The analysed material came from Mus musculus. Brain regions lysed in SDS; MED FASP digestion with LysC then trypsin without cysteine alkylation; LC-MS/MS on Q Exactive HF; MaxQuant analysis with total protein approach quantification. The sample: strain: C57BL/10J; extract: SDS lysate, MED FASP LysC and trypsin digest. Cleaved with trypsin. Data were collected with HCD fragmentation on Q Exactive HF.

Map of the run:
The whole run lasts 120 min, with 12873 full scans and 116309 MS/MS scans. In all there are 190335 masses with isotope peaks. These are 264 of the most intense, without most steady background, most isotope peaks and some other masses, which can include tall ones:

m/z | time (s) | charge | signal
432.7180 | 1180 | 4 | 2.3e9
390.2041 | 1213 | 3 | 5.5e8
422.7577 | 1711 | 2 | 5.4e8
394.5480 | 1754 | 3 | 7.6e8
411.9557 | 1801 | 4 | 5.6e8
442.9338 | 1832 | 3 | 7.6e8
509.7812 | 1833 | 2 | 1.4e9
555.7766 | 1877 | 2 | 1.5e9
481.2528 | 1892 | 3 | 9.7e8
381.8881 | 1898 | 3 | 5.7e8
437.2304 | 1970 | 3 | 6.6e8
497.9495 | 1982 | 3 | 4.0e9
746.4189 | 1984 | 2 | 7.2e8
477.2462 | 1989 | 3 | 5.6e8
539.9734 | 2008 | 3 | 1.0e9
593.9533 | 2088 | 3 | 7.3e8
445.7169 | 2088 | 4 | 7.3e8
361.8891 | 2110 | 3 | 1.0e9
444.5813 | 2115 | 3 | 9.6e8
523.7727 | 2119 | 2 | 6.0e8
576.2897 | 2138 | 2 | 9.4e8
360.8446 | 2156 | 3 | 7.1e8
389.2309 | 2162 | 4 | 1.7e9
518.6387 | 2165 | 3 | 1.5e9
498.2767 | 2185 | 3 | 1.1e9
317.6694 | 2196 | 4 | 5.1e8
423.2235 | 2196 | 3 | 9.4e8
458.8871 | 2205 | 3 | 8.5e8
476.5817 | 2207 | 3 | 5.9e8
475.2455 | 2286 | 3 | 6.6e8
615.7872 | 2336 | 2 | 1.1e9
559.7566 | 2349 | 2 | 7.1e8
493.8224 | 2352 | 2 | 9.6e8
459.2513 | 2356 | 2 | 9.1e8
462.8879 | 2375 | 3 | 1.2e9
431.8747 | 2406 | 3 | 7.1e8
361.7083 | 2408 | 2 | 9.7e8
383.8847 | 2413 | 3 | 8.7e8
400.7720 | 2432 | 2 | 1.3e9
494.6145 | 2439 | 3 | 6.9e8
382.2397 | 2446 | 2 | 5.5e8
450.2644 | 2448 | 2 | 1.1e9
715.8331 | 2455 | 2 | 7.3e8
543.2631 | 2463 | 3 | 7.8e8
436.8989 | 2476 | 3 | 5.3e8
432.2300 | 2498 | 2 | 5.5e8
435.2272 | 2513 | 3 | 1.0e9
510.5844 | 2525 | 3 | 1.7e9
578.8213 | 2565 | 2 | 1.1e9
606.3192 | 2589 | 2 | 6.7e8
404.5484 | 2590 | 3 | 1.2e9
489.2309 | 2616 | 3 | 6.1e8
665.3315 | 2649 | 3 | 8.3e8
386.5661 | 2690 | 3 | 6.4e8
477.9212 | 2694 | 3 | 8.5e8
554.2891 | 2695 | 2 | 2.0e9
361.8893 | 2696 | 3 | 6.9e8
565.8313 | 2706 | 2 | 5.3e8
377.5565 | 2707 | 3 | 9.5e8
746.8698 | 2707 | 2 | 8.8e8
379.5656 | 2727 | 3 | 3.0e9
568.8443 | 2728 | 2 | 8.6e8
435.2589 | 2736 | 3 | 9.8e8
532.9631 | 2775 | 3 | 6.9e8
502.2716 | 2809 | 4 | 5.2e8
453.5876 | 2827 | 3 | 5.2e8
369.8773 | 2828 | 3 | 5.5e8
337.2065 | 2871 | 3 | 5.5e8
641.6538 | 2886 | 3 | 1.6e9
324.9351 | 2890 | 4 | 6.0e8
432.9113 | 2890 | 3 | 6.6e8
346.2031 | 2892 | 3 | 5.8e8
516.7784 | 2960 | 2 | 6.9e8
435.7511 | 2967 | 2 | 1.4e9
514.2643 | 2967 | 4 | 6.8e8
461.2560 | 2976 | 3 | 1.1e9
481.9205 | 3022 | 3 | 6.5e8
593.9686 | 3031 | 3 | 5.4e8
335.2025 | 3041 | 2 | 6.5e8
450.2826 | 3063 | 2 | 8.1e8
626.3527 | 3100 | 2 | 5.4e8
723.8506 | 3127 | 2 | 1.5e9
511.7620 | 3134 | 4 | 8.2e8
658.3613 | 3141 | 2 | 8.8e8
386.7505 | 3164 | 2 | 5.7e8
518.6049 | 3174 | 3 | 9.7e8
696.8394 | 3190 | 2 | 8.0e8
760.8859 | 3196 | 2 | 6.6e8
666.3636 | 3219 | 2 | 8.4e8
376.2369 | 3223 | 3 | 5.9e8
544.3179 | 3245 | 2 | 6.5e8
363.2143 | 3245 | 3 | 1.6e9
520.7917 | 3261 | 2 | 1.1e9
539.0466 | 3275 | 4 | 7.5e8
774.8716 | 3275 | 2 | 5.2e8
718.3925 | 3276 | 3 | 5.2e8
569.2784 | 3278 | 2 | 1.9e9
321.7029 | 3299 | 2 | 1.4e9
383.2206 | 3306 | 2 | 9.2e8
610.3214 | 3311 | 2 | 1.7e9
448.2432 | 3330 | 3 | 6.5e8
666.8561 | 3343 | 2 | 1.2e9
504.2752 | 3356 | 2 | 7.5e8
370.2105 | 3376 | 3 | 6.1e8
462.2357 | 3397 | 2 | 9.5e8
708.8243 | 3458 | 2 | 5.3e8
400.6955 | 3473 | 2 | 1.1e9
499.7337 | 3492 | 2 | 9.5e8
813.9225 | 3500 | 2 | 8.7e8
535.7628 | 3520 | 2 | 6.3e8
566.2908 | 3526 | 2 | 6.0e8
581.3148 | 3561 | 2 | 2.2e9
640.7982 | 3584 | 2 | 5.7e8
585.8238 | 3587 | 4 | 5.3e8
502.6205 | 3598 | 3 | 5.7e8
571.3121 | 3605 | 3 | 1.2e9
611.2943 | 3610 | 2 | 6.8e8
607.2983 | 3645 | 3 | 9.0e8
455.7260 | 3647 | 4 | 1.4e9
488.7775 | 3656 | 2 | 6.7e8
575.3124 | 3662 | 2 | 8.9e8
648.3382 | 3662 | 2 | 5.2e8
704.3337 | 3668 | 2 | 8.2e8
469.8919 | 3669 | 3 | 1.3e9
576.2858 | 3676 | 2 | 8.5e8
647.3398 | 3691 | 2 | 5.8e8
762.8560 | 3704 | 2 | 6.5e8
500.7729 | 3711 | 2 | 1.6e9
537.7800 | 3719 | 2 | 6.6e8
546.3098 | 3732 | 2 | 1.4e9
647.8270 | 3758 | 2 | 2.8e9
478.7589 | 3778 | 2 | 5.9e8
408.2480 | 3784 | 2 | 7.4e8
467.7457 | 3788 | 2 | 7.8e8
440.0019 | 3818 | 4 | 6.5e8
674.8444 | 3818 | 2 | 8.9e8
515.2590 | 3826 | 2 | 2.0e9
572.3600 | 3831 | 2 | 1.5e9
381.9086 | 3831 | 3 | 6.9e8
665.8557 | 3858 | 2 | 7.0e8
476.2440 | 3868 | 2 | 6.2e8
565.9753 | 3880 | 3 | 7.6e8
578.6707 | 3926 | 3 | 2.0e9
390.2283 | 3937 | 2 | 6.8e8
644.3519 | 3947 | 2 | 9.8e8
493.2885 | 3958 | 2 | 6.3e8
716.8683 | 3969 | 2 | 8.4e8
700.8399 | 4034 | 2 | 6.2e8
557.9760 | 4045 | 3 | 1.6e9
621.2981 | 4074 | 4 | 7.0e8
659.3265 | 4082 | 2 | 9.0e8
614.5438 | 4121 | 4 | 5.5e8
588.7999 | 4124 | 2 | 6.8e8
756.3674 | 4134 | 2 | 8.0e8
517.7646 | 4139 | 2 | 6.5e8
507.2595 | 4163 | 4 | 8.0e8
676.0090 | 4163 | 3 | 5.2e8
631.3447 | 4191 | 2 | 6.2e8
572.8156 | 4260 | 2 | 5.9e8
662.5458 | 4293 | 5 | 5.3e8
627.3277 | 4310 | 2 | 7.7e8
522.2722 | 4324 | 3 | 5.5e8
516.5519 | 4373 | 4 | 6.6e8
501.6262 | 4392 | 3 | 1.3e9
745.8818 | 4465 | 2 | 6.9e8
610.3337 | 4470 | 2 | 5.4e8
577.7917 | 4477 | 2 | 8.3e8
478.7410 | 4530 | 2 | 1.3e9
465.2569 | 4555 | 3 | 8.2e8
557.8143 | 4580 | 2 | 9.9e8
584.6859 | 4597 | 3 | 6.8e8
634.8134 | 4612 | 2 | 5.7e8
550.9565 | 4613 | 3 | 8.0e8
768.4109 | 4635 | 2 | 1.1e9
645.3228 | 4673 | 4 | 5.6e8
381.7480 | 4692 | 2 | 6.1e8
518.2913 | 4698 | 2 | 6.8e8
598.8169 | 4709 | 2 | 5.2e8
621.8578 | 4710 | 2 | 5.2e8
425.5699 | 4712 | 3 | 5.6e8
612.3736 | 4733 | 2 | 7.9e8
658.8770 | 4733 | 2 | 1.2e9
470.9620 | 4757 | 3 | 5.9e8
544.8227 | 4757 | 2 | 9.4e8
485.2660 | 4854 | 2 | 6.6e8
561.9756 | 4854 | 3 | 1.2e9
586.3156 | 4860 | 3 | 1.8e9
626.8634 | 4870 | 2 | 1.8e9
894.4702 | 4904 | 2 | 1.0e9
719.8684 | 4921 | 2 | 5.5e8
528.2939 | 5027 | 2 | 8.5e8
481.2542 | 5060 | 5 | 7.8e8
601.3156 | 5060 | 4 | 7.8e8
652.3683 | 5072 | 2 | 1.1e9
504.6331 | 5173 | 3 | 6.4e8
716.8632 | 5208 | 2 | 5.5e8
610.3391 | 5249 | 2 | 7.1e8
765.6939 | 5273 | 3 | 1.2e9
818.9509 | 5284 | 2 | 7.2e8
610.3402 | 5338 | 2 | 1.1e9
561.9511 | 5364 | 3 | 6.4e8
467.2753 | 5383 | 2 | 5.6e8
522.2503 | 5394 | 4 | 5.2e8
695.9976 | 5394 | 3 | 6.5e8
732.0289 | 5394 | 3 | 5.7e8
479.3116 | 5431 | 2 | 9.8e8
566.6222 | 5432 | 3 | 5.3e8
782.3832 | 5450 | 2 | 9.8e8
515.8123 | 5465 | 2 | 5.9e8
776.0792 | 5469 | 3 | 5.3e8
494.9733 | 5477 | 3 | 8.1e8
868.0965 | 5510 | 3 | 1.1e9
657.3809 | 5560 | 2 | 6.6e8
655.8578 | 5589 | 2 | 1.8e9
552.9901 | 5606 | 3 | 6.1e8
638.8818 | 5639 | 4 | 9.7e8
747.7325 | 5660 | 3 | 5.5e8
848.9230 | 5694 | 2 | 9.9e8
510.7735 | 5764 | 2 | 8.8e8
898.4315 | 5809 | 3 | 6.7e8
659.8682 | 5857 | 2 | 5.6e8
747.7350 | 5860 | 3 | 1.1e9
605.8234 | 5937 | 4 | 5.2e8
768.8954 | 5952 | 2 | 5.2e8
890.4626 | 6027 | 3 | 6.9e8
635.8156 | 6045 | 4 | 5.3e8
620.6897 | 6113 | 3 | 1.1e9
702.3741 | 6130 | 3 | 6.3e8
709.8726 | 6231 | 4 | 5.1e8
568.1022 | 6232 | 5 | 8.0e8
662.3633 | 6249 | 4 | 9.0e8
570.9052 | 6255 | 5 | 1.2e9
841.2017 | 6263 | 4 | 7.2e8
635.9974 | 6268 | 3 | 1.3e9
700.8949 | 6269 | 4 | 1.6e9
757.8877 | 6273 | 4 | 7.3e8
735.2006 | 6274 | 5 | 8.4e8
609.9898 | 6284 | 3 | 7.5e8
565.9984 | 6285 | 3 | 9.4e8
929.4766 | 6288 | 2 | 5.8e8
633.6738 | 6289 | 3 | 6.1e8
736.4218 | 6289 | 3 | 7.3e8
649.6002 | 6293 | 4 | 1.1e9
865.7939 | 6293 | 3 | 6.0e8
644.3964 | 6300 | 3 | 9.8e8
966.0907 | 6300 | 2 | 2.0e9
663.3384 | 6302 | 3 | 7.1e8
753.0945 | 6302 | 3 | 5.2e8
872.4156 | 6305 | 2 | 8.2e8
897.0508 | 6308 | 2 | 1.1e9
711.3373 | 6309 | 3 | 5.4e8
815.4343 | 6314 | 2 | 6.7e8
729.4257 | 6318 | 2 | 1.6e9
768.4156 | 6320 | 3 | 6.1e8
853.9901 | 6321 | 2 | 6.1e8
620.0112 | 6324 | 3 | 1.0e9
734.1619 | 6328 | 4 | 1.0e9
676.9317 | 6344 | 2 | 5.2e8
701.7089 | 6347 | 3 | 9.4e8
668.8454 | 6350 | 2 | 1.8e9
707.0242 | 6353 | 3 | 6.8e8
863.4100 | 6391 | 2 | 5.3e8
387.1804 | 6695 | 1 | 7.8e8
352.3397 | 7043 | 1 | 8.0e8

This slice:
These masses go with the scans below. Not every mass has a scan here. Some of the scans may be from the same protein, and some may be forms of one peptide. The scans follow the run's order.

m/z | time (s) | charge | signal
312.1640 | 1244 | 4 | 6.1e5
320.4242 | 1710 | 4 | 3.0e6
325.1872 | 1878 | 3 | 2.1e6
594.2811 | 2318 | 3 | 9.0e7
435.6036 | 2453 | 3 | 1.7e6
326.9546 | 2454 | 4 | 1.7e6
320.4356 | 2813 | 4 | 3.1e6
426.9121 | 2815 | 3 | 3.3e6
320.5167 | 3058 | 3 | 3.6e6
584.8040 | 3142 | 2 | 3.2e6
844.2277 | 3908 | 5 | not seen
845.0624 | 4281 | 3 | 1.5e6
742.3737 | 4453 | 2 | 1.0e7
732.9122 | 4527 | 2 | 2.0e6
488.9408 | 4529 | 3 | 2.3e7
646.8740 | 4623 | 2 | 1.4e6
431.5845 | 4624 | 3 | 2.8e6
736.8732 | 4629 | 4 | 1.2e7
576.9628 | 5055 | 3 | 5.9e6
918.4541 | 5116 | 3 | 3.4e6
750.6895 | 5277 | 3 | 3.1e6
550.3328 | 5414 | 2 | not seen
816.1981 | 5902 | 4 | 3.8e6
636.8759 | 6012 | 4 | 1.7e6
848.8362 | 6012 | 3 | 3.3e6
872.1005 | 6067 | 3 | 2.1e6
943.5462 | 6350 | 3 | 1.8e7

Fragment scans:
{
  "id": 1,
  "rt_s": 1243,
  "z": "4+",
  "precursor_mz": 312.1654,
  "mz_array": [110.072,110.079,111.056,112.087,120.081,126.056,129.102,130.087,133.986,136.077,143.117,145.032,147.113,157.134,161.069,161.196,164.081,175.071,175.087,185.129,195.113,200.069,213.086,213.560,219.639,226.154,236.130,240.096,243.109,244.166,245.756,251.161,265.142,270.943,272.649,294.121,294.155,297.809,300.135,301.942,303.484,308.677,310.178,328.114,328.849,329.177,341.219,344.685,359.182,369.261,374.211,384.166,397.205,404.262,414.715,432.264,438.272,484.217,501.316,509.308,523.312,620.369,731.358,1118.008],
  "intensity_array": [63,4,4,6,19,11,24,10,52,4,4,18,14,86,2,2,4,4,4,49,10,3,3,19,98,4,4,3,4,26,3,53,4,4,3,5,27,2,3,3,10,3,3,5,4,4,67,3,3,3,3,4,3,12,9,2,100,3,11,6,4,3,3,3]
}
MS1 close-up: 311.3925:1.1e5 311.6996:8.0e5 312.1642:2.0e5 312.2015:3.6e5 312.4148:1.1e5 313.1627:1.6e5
Ions assigned: 147.11 y1 +K, 404.26 y3 +TR, 501.32 y4 +P, 251.16 y4(2+), 308.68 y5(2+) +D, 414.72 y7(2+) +PD, 328.85 y8(3+) +R, 129.10 y1-H2O, 130.09 y1-NH3, 112.09 Imm-R-NH3, 120.08 Imm-F
ID: NFRPDDPTRK - probable

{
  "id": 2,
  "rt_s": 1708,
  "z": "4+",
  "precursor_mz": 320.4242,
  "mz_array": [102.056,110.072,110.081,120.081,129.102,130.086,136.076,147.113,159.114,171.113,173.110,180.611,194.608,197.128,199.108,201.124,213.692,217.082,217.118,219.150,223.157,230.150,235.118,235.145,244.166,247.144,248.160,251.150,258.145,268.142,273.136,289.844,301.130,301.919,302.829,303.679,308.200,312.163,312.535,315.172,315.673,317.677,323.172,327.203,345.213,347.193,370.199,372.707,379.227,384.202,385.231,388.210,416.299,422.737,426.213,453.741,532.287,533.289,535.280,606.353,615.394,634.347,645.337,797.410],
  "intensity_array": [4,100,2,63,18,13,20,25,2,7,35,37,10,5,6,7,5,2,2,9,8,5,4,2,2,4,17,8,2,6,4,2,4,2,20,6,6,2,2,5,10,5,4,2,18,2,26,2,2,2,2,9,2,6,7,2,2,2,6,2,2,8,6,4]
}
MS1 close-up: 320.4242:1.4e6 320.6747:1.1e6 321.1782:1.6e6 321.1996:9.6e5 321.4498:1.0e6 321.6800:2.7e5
Ions assigned: 147.11 y1 +K, 248.16 y2 +T, 345.21 y3 +P, 173.11 y3(2+), 645.34 y5 +YH, 323.17 y5(2+), 372.71 y6(2+) +V, 251.15 b2 +HI, 388.21 b3 +H, 194.61 b3(2+), 535.28 b4 +F, 268.14 b4(2+), 634.35 b5 +V, 317.68 b5(2+), 797.41 b6 +Y, 312.16 b7(3+) +H, 129.10 y1-H2O, 130.09 y1-NH3, 230.15 y2-H2O, 327.20 y3-H2O, 370.20 b3-H2O, 223.16 a2, 606.35 a5, 171.11 PT-CO internal, 199.11 PT internal, 219.15 FV-CO internal, 235.12 HP internal, 247.14 FV internal, 273.14 YH-CO internal, 301.13 YH internal, 384.20 HFV internal, 110.07 Imm-H, 120.08 Imm-F, 136.08 Imm-Y
ID: HIHFVYHPTK - confident

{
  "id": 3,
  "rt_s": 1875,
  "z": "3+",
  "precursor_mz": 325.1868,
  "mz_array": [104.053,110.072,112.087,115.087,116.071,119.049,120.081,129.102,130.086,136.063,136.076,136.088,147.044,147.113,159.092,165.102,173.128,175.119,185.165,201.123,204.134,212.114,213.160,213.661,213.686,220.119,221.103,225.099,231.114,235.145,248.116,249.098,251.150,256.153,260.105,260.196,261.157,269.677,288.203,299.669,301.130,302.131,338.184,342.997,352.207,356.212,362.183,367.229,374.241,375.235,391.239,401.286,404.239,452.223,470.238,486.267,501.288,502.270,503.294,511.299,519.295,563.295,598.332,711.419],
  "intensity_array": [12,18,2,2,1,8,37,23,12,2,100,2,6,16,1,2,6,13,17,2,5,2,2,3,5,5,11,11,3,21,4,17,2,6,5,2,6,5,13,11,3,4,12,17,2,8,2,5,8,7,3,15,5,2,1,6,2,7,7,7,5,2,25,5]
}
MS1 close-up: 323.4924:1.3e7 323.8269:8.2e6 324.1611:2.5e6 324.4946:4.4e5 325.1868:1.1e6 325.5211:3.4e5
Ions assigned: 147.11 y1 +K, 261.16 y2 +N, 374.24 y3 +L, 511.30 y4 +H, 256.15 y4(2+), 598.33 y5 +S, 299.67 y5(2+), 711.42 y6 +I, 356.21 y6(2+), 129.10 y1-H2O, 130.09 y1-NH3, 235.15 a2, 173.13 IS-CO internal, 185.17 VI-CO internal, 201.12 IS internal, 213.16 VI internal, 225.10 SH internal, 251.15 HL internal, 338.18 ISH internal, 452.22 SHLN internal, 110.07 Imm-H, 136.08 Imm-Y
ID: YVISHLNK - confident

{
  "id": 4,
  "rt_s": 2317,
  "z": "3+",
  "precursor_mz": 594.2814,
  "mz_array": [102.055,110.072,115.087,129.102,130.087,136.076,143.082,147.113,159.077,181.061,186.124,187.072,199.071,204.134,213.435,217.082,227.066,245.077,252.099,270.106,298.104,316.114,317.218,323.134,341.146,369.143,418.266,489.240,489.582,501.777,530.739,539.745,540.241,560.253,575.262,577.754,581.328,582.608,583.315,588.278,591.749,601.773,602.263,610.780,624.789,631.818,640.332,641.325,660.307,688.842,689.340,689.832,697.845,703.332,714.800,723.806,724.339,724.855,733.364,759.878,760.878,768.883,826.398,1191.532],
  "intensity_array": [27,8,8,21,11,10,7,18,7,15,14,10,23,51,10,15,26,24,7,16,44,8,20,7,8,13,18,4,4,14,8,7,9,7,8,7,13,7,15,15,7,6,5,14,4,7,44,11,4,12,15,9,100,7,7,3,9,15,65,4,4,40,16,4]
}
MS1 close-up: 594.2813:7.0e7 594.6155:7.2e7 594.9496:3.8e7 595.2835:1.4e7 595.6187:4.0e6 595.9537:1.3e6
Ions assigned: none
ID: not identified

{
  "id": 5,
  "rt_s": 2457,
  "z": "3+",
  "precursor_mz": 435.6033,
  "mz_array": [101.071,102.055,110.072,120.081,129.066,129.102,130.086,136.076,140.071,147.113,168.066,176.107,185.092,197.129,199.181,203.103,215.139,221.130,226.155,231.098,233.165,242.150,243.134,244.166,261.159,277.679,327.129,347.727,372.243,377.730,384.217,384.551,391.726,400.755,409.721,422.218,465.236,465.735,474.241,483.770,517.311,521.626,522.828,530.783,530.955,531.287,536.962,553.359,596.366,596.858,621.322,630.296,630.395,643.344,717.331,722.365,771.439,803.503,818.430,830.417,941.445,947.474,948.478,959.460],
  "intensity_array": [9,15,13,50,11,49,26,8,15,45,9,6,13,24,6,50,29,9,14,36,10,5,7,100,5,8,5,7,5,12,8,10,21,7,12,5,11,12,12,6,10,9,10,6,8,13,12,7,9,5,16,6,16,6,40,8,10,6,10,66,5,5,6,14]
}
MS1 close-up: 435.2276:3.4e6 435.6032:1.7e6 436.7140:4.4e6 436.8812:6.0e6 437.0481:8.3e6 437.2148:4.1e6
Ions assigned: 147.11 y1 +K, 553.36 y4 +HRL, 803.50 y6 +HI, 522.83 y8(2+) +LQ, 596.37 y9(2+) +F, 261.16 b2 +LF, 129.10 y1-H2O, 130.09 y1-NH3, 233.17 a2, 101.07 Imm-Q, 110.07 Imm-H, 120.08 Imm-F
ID: LFLQHIHRLK - confident

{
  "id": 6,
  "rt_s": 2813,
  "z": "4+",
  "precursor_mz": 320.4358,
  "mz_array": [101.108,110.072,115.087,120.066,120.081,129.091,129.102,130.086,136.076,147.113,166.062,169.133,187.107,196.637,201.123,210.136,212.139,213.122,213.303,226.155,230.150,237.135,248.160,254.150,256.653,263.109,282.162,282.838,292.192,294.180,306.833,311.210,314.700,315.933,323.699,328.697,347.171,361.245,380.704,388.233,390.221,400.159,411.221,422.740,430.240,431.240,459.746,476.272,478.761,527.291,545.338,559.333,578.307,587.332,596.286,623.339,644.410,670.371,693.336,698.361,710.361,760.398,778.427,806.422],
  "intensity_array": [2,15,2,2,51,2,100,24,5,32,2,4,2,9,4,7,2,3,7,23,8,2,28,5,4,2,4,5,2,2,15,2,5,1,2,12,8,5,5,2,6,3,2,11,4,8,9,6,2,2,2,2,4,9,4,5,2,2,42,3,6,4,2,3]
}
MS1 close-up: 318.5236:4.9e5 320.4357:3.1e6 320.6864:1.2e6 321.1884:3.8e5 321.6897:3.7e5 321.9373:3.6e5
Ions assigned: 147.11 y1 +K, 248.16 y2 +T, 361.25 y3 +I, 476.27 y4 +D, 623.34 y5 +F, 760.40 y6 +H, 380.70 y6(2+), 430.24 y7(2+) +V, 478.76 y8(2+) +P, 527.29 y9(2+) +P, 226.16 b2 +PK, 328.70 b6(2+), 459.75 b8(2+) +FD, 306.83 b8(3+), 129.10 y1-H2O, 130.09 y1-NH3, 230.15 y2-H2O, 315.93 prec-H2O(4+), 237.14 VH internal, 294.18 PPV internal, 400.16 HFD internal, 431.24 PPVH internal, 578.31 PPVHF internal, 596.29 PVHFD internal, 693.34 PPVHFD internal, 101.11 Imm-K, 110.07 Imm-H, 120.08 Imm-F
ID: PKPPVHFDITK - confident

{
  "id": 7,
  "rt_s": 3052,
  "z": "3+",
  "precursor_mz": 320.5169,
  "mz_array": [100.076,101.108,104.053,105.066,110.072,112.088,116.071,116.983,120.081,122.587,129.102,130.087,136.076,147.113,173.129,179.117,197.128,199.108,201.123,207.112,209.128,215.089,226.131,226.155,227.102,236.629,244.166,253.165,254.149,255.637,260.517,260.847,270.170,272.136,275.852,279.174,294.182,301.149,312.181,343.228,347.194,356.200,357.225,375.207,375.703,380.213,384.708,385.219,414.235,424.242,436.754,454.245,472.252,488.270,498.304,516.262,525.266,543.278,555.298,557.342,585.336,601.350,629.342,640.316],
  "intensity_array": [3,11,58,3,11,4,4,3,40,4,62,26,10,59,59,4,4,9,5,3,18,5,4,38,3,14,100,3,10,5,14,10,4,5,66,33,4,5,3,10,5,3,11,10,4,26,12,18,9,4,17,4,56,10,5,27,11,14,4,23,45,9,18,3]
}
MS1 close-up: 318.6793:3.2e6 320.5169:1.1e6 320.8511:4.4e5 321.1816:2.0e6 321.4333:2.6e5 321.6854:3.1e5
Ions assigned: 147.11 y1 +K, 244.17 y2 +P, 122.59 y2(2+), 375.21 y3 +M, 380.21 y6(2+) +RDL, 436.75 y7(2+) +I, 201.12 b2 +SI, 357.23 b3 +R, 179.12 b3(2+), 472.25 b4 +D, 236.63 b4(2+), 585.34 b5 +L, 129.10 y1-H2O, 130.09 y1-NH3, 226.16 y2-H2O, 454.25 b4-H2O, 173.13 a2, 557.34 a5, 272.14 RD internal, 385.22 IRD internal, 498.30 IRDL internal, 516.26 RDLM internal, 101.11 Imm-K, 104.05 Imm-M, 112.09 Imm-R-NH3
ID: SIRDLMPK - probable; TVRDLMPK - unlikely

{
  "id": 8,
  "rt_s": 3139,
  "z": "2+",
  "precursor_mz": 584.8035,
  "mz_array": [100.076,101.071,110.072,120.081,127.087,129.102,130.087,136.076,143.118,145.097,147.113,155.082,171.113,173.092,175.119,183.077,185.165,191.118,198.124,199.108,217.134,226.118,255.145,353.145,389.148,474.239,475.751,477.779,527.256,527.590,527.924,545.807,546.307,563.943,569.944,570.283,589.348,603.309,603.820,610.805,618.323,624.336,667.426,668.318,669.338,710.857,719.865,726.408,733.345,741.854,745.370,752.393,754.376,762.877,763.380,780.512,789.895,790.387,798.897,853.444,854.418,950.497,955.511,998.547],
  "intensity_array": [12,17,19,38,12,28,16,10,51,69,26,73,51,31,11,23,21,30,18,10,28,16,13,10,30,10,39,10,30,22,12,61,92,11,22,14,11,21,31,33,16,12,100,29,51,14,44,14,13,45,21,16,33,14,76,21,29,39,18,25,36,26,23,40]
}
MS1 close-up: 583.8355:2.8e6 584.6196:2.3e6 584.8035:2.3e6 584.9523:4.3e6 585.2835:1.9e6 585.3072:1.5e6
Ions assigned: 147.11 y1 +K, 624.34 y6, 752.39 y7 +Q, 853.44 y8 +T, 950.50 y9 +P, 475.75 y9(2+), 129.10 y1-H2O, 130.09 y1-NH3, 191.12 a2, 101.07 Imm-Q, 120.08 Imm-F
ID: AFPTQTAGTFK - probable

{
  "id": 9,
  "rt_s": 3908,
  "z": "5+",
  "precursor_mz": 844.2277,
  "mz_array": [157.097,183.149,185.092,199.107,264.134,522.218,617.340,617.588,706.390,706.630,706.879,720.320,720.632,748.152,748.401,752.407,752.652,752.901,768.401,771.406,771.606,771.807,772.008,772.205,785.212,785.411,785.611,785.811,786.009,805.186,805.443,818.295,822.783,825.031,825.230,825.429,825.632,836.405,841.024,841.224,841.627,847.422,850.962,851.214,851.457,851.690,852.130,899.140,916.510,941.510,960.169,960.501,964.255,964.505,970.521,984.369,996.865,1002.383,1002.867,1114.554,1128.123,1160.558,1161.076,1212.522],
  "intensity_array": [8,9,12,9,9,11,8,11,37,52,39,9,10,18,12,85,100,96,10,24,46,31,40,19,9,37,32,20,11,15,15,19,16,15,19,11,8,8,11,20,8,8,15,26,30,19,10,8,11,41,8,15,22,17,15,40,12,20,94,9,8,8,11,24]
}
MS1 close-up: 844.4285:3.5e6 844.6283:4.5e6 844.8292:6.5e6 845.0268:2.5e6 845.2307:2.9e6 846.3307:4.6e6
Ions assigned: none
ID: unknown

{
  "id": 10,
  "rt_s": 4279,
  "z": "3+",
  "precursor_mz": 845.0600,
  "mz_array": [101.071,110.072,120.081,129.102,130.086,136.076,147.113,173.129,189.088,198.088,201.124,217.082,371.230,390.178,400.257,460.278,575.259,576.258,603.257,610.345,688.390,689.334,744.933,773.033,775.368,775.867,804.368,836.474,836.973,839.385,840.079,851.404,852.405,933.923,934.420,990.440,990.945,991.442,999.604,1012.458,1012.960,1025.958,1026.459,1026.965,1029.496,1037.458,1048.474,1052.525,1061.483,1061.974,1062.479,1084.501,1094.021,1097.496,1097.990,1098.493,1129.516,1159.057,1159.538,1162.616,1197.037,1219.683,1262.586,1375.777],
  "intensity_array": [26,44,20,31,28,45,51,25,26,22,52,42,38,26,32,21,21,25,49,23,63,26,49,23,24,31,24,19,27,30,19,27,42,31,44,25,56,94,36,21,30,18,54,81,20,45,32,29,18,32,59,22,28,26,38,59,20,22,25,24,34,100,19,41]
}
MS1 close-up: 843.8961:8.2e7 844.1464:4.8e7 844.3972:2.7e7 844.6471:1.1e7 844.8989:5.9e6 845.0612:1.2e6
Ions assigned: 147.11 y1 +K, 460.28 y4 +LAE, 688.39 y6 +LD, 1159.06 y19(2+), 773.03 y19(3+), 217.08 b2 +SE, 1037.46 b17(2+), 1129.52 b19(2+) +LA, 129.10 y1-H2O, 130.09 y1-NH3, 189.09 a2, 839.39 prec-NH3(3+), 101.07 Imm-Q, 110.07 Imm-H, 120.08 Imm-F
ID: SEMESLQRQFDQDHNLDLAEK - probable

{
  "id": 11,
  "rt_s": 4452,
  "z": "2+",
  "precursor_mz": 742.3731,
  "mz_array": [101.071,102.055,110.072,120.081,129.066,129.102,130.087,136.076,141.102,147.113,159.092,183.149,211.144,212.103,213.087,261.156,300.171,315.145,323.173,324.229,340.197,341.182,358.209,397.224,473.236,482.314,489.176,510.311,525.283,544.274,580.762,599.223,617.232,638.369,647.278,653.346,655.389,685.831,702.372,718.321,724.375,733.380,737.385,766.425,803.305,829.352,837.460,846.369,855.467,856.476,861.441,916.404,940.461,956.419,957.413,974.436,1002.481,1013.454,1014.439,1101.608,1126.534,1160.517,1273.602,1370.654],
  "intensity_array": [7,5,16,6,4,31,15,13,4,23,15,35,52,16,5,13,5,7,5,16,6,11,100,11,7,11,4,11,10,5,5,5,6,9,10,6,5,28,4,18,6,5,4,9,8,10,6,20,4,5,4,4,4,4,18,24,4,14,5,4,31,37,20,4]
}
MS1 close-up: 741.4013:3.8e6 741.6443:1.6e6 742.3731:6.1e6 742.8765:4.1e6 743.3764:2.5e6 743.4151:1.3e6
Ions assigned: 147.11 y1 +K, 261.16 y2 +N, 358.21 y3 +P, 473.24 y4 +D, 544.27 y5 +A, 647.28 y6 +C, 718.32 y7 +A, 974.44 y9 +QQ, 1160.52 y10 +W, 580.76 y10(2+), 1273.60 y11 +L, 1370.65 y12 +P, 685.83 y12(2+), 211.14 b2 +LP, 324.23 b3 +L, 510.31 b4 +W, 638.37 b5 +Q, 766.43 b6 +Q, 837.46 b7 +A, 1126.53 b10 +CAD, 129.10 y1-H2O, 130.09 y1-NH3, 340.20 y3-H2O, 341.18 y3-NH3, 829.35 y8-NH3, 956.42 y9-H2O, 957.41 y9-NH3, 183.15 a2, 482.31 a4, 212.10 PN internal, 213.09 DP internal, 300.17 LW internal, 315.15 WQ internal, 397.22 PLW internal, 525.28 PLWQ internal, 724.38 PLWQQA internal, 101.07 Imm-Q, 159.09 Imm-W
ID: LPLWQQACADPNK - confident

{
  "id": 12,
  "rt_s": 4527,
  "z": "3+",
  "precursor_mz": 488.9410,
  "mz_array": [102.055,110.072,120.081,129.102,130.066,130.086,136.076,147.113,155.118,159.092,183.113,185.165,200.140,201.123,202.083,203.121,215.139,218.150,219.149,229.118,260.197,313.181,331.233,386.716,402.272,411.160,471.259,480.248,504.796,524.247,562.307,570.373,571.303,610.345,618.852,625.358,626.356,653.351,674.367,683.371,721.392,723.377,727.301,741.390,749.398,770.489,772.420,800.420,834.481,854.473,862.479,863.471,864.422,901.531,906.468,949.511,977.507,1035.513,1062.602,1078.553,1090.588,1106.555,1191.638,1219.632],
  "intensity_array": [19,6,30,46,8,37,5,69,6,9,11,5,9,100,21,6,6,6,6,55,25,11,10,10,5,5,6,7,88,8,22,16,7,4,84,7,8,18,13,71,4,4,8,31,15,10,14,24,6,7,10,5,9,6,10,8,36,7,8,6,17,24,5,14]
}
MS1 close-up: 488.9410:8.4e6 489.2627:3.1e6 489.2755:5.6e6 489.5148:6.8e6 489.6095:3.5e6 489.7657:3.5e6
Ions assigned: 147.11 y1 +K, 260.20 y2 +L, 331.23 y3 +A, 402.27 y4 +A, 504.80 y9(2+), 562.31 y10(2+) +D, 618.85 y11(2+) +L, 683.37 y12(2+) +E, 229.12 b2 +VE, 129.10 y1-H2O, 130.09 y1-NH3, 674.37 y12-H2O(2+), 480.25 b8-NH3(2+), 201.12 a2, 102.06 Imm-E, 136.08 Imm-Y
ID: VELDSRYLSAALK - confident
Further peaks fit a co-eluting peptide: EHSSTANIIVMSLPVARK (4+), giving 570.37 y5, 727.30 b7, 770.49 y7, 901.53 y8

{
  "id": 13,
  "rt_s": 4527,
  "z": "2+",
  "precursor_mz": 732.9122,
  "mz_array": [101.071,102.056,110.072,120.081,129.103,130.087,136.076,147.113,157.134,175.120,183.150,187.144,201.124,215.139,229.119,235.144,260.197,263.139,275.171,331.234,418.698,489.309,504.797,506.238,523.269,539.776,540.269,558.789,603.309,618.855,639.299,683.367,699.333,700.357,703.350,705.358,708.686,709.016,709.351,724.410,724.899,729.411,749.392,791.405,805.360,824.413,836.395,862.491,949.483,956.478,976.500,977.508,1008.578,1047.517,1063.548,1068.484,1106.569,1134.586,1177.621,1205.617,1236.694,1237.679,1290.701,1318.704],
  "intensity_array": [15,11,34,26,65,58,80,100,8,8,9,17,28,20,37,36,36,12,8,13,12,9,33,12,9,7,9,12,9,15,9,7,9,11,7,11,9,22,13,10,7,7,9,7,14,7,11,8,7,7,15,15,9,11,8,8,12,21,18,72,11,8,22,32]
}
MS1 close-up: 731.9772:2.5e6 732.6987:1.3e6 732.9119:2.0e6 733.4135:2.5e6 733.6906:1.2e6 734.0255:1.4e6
The same neutral mass as scan 12, in a different charge state and at about the same time. Recurring here: scan 12's b2, y1, y2, y3, y9(2+), y11(2+) and y12(2+).
Ions assigned: 147.11 y1 +K, 260.20 y2 +L, 331.23 y3 +A, 489.31 y5 +SA, 1008.58 y9, 504.80 y9(2+), 1236.69 y11 +LD, 618.86 y11(2+), 683.37 y12(2+) +E, 229.12 b2 +VE, 700.36 b6, 976.50 b8 +YL, 1063.55 b9 +S, 1134.59 b10 +A, 1205.62 b11 +A, 603.31 b11(2+), 1318.70 b12 +L, 129.10 y1-H2O, 130.09 y1-NH3, 1106.57 y10-NH3, 523.27 b9-H2O(2+), 558.79 b10-H2O(2+), 201.12 a2, 1177.62 a11, 1290.70 a12, 102.06 Imm-E, 136.08 Imm-Y, 977.51 b8 13C
ID: VELDSRYLSAALK - probable

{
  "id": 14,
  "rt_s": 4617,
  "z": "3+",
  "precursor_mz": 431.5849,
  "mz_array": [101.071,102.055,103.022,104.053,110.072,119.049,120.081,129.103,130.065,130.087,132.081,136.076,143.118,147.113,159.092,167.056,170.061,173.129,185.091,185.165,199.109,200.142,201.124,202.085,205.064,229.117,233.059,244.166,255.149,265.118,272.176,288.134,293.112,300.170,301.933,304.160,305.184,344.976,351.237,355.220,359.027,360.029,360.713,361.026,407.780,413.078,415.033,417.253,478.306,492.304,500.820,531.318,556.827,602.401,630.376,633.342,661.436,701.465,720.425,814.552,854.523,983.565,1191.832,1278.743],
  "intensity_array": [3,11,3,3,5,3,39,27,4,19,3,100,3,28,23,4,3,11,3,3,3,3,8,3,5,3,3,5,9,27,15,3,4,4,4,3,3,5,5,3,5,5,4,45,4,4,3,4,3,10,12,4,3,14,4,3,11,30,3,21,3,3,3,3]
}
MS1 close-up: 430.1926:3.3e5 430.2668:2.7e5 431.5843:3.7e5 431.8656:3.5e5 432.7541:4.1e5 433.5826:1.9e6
Ions assigned: 147.11 y1 +K, 602.40 y5, 701.47 y6 +V, 351.24 y6(2+), 814.55 y7 +L, 407.78 y7(2+), 500.82 y8(2+) +W, 293.11 b2 +YE, 129.10 y1-H2O, 130.09 y1-NH3, 492.30 y8-NH3(2+), 556.83 y9-NH3(2+), 265.12 a2, 272.18 WL-CO internal, 300.17 WL internal, 102.06 Imm-E, 136.08 Imm-Y, 159.09 Imm-W
ID: YEWLVSRIVK - confident

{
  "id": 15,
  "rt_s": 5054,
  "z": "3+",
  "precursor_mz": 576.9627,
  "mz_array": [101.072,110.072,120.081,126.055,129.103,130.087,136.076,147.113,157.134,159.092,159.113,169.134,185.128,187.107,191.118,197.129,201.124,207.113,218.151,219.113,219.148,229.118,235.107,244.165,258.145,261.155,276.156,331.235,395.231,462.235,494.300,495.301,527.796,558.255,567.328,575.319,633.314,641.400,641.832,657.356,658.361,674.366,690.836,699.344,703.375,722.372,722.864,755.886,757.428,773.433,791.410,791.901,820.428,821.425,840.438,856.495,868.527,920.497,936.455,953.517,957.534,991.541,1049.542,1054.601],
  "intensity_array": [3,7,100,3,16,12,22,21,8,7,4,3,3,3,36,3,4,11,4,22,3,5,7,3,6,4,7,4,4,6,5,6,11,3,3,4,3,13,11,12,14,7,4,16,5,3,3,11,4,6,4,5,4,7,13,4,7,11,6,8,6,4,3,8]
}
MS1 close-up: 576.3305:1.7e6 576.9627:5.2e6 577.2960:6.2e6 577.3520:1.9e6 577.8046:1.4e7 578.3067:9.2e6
Ions assigned: 147.11 y1 +K, 276.16 y2 +E, 462.24 y3 +W, 575.32 y4 +L, 703.38 y5 +Q, 840.44 y6 +H, 953.52 y7 +L, 641.83 y10(2+) +SNQ, 699.34 y11(2+) +D, 755.89 y12(2+) +I, 791.41 y13(2+) +A, 219.11 b2 +FA, 129.10 y1-H2O, 130.09 y1-NH3, 258.15 y2-H2O, 633.31 y10-NH3(2+), 690.84 y11-NH3(2+), 191.12 a2, 157.13 AI-CO internal, 185.13 AI internal, 201.12 ID-CO internal, 229.12 ID internal, 101.07 Imm-Q, 110.07 Imm-H, 120.08 Imm-F, 159.09 Imm-W
ID: FAIDSNQLHQLWEK - confident
Further peaks fit a co-eluting peptide: YAFVNWINK (2+), giving 235.11 b2, 261.16 y2, 674.37 y5, 773.43 y6, 920.50 y7, 991.54 y8

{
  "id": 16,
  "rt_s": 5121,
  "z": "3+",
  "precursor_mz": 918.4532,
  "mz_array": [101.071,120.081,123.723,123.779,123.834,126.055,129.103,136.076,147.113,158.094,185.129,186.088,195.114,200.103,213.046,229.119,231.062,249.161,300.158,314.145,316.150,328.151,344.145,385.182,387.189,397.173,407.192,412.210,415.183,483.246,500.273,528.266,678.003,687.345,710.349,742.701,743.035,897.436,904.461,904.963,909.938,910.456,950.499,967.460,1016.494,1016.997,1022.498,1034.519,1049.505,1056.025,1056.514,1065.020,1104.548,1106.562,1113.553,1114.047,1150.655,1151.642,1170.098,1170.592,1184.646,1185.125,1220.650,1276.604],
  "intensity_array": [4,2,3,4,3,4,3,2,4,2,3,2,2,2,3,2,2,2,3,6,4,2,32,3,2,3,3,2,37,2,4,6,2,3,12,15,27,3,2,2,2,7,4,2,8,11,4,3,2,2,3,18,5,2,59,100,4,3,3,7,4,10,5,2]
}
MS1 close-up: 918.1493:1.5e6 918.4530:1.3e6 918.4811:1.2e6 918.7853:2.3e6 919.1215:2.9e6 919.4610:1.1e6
Ions assigned: 147.11 y1 +K, 950.50 y9, 910.46 y17(2+), 1016.49 y19(2+) +PD, 1065.02 y20(2+) +P, 1113.55 y21(2+) +P, 1170.10 y22(2+) +L, 231.06 b2 +DD, 344.15 b3 +L, 415.18 b4 +A, 528.27 b5 +L, 129.10 y1-H2O, 1056.03 y20-H2O(2+), 1104.55 y21-H2O(2+), 397.17 b4-H2O, 1056.51 b20-H2O(2+), 316.15 a3, 387.19 a4, 500.27 a5, 185.13 LA internal, 195.11 PP internal, 229.12 DL internal, 300.16 DLA internal, 407.19 PPPD internal, 101.07 Imm-Q, 120.08 Imm-F, 136.08 Imm-Y, 1017.00 y19(2+) 13C, 1114.05 y21(2+) 13C, 1170.59 y22(2+) 13C
ID: DDLALPPPDYGTSSRAFPTQTAGTFK - probable

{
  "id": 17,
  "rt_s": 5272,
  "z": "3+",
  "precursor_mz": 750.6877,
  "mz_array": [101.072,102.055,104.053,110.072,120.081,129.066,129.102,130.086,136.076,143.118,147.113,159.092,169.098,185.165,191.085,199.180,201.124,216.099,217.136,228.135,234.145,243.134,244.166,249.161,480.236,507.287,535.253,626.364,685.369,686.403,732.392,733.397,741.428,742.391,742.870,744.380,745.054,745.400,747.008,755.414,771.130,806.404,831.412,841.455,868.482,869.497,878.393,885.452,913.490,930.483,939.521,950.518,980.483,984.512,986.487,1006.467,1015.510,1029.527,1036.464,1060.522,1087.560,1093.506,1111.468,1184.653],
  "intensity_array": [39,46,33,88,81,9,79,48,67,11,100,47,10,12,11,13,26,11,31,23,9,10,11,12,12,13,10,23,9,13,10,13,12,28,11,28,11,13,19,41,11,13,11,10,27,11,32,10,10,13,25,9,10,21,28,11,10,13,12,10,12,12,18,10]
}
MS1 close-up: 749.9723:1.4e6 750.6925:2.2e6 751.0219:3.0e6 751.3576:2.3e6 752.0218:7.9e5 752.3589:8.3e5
Ions assigned: 147.11 y1 +K, 535.25 y4 +DSW, 878.39 y7 +EDV, 1006.47 y8 +Q, 626.36 b5, 755.41 b6 +E, 868.48 b7 +L, 939.52 b8 +A, 129.10 y1-H2O, 130.09 y1-NH3, 201.12 a2, 101.07 Imm-Q, 102.06 Imm-E, 159.09 Imm-W
ID: DLRQIELACDSQEDVDSWK - probable

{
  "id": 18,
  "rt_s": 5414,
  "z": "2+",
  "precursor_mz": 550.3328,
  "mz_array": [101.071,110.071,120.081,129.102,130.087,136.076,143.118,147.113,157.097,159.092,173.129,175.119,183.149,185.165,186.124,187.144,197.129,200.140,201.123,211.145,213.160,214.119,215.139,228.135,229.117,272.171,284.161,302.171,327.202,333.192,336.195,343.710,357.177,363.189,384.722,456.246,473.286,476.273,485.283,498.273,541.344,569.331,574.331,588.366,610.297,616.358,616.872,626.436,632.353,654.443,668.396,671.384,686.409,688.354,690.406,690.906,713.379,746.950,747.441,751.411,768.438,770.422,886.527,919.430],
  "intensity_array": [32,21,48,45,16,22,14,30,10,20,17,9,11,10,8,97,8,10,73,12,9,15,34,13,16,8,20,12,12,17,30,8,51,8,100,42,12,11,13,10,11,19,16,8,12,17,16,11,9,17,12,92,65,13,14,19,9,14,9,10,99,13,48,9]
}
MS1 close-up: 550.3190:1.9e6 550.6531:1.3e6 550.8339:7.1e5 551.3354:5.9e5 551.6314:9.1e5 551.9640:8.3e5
Ions assigned: none
ID: unidentified

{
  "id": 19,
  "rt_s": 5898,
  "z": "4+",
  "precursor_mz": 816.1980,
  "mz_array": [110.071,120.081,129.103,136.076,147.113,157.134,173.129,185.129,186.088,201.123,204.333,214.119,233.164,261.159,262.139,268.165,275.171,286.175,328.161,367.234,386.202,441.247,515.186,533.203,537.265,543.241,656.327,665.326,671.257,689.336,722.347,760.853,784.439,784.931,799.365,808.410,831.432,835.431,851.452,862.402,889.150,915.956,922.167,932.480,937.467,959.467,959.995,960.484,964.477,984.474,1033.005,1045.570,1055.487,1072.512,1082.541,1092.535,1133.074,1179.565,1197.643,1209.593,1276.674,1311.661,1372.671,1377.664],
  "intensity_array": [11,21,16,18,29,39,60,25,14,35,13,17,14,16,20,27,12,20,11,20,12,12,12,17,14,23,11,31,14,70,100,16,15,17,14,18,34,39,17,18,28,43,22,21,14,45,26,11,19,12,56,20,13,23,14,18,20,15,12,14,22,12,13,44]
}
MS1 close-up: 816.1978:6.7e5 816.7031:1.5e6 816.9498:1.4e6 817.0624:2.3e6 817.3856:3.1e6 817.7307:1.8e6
Ions assigned: 147.11 y1 +K, 275.17 y2 +Q, 831.43 y7, 932.48 y8 +T, 1045.57 y9 +L, 201.12 b2 +SL, 386.20 b4 +GQ, 129.10 y1-H2O, 173.13 a2
ID: SLGQLVISASAMPRPSPAPLGSVLTPTSRDQK - possible
Further peaks fit a co-eluting peptide: GSDCGIVNVNIPTSGAEIGGAFGGEK (3+), giving 533.20 b6, 537.27 y5, 665.33 y7, 722.35 y8, 835.43 y9, 964.48 y10, 1072.51 b11, 1092.54 y12, 1179.57 y13, 1377.66 y15

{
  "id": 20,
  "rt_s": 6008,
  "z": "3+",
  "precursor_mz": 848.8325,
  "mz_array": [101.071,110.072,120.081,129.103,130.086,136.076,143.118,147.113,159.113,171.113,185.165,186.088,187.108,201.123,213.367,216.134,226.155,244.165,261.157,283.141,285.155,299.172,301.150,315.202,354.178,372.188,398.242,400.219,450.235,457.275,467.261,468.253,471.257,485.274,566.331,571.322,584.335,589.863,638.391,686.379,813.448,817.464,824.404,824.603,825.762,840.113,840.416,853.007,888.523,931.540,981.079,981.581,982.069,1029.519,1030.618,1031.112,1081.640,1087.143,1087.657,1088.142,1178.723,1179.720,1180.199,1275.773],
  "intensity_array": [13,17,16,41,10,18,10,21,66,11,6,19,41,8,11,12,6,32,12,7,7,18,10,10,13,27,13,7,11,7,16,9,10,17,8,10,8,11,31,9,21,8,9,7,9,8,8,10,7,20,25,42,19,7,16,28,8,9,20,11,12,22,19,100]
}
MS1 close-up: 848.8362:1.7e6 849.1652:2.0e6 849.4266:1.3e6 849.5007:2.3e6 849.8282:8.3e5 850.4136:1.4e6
Ions assigned: 147.11 y1 +K, 244.17 y2 +P, 315.20 y3 +A, 1178.72 y12, 589.86 y12(2+), 1275.77 y13 +P, 638.39 y13(2+), 931.54 y20(2+), 981.08 y21(2+) +V, 1030.62 y22(2+) +V, 1087.14 y23(2+) +L, 187.11 b2 +SV, 372.19 b4 +GQ, 485.27 b5 +L, 584.34 b6 +V, 129.10 y1-H2O, 130.09 y1-NH3, 226.16 y2-H2O, 354.18 b4-H2O, 467.26 b5-H2O, 468.25 b5-NH3, 566.33 b6-H2O, 159.11 a2, 216.13 a3, 457.28 a5, 143.12 VA-CO internal, 171.11 VA internal, 186.09 GQ internal, 201.12 SI internal, 285.16 VGQ internal, 299.17 GQL internal, 301.15 SAAA internal, 398.24 VGQL internal, 101.07 Imm-Q, 981.58 y21(2+) 13C, 1031.11 y22(2+) 13C
ID: SVGQLVVSAAAASKPPPVASVSILAPK - probable

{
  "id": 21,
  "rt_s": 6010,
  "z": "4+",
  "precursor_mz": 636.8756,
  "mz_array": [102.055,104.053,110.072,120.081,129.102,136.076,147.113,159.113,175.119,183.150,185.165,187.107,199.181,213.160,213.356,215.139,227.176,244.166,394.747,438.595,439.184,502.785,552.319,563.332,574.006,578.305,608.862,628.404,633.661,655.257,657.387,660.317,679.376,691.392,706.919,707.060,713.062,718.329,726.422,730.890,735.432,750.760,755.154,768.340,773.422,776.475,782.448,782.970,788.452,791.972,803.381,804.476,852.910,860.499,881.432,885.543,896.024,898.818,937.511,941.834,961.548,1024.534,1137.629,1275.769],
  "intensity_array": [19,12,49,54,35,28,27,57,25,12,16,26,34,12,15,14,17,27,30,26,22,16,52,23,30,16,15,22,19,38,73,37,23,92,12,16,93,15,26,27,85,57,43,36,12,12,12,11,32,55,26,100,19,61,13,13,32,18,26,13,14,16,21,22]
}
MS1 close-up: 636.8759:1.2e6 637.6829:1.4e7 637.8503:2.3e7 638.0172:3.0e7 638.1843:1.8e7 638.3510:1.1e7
The same neutral mass as scan 20, at another charge and at about the same time. Shared peaks include that scan's b2, y1, y2 and y13.
Ions assigned: 147.11 y1 +K, 244.17 y2 +P, 628.40 y6, 885.54 y9 +ASV, 1275.77 y13, 187.11 b2 +SV, 129.10 y1-H2O, 159.11 a2
ID: SVGQLVVSAAAASKPPPVASVSILAPK - possible

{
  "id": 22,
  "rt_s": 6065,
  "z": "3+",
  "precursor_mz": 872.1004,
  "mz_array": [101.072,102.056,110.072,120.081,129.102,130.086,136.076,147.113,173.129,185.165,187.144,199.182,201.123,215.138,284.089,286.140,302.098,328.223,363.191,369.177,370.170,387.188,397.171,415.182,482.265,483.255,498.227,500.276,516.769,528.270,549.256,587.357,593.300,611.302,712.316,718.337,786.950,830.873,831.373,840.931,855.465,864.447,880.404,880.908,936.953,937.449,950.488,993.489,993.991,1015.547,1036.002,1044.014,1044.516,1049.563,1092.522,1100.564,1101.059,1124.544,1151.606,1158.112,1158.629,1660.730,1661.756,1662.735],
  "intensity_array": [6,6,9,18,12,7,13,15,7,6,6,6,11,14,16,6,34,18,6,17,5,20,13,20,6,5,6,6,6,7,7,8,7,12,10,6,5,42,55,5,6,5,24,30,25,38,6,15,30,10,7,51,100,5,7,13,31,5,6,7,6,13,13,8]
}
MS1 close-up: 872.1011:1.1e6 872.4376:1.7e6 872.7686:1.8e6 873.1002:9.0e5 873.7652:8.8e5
Ions assigned: 147.11 y1 +K, 363.19 y3 +SE, 549.26 y5 +GE, 712.32 y6 +Y, 1660.73 y14, 830.87 y14(2+), 880.40 y15(2+) +V, 936.95 y16(2+) +L, 993.49 y17(2+) +L, 1044.01 y18(2+) +T, 1100.56 y19(2+) +I, 302.10 b3 +EGD, 415.18 b4 +L, 528.27 b5 +I, 129.10 y1-H2O, 130.09 y1-NH3, 831.37 y7-H2O, 284.09 b3-H2O, 397.17 b4-H2O, 611.30 b6-H2O, 102.06 a1, 387.19 a4, 187.14 IT-CO internal, 215.14 IT internal, 286.14 GDL internal, 328.22 LIT internal, 110.07 Imm-H, 136.08 Imm-Y, 880.91 y15(2+) 13C, 937.45 y16(2+) 13C, 993.99 y17(2+) 13C, 1044.52 y18(2+) 13C, 1101.06 y19(2+) 13C
ID: EGDLITLLVPEARDGWHYGESEK - confident

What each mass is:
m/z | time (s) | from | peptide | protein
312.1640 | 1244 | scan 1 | NFRPDDPTRK | Dnm2
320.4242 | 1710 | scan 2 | HIHFVYHPTK | Arhgap35
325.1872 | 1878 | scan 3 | YVISHLNK | Arhgap35
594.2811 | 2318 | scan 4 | unlabelled | -
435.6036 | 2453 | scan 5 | LFLQHIHRLK | Arhgap35
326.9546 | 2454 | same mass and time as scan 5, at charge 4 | LFLQHIHRLK | Arhgap35
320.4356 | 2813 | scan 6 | PKPPVHFDITK | Arhgap35
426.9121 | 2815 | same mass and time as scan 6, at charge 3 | PKPPVHFDITK | Arhgap35
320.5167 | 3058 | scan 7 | SIRDLMPK | Dnm2
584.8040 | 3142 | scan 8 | AFPTQTAGTFK | Baiap2
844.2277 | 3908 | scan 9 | unlabelled | -
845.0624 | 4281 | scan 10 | SEMESLQRQFDQDHNLDLAEK | Arhgap35
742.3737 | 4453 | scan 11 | LPLWQQACADPNK | Baiap2
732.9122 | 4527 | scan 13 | VELDSRYLSAALK | Baiap2
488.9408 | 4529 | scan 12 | VELDSRYLSAALK | Baiap2
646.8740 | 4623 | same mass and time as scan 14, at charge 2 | YEWLVSRIVK | Arhgap35
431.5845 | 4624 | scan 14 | YEWLVSRIVK | Arhgap35
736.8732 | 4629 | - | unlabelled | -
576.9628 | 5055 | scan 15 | FAIDSNQLHQLWEK | Inpp5j
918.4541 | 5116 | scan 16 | DDLALPPPDYGTSSRAFPTQTAGTFK | Baiap2
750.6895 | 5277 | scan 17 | DLRQIELACDSQEDVDSWK | Dnm2
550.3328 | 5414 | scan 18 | unlabelled | -
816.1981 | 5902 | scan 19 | SLGQLVISASAMPRPSPAPLGSVLTPTSRDQK (uncertain) | Inpp5j, if the peptide is right
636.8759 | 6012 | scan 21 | SVGQLVVSAAAASKPPPVASVSILAPK (uncertain) | Inpp5j, if the peptide is right
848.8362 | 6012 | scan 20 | SVGQLVVSAAAASKPPPVASVSILAPK | Inpp5j
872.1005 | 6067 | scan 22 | EGDLITLLVPEARDGWHYGESEK | Baiap2
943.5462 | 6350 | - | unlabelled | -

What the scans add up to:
- Scans 1, 7 and 17: 3 peptides of Dynamin-2 (Dnm2, P39054). These scans cover residues 316-325, 599-617 and 670-677 of its 870 residues.
- Scans 2, 3, 5, 6, 10 and 14: 6 peptides of Rho GTPase-activating protein 35 (Arhgap35, Q91YM2). These scans cover residues 277-286, 320-329, 547-556, 1044-1054, 1290-1310 and 1374-1381 of its 1499 residues.
- Scans 8, 11, 12, 13, 16 and 22: 5 peptides of BAR/IMD domain-containing adapter protein 2 (Baiap2, Q8BKX1). These scans cover residues 109-121, 223-235, 399-421 and 463-488 of its 535 residues.
- Scans 15 and 20: 2 peptides of Phosphatidylinositol 4,5-bisphosphate 5-phosphatase A (Inpp5j, P59644). These scans cover residues 110-136 and 615-628 of its 1003 residues. Scans 19 and 21 may belong here too.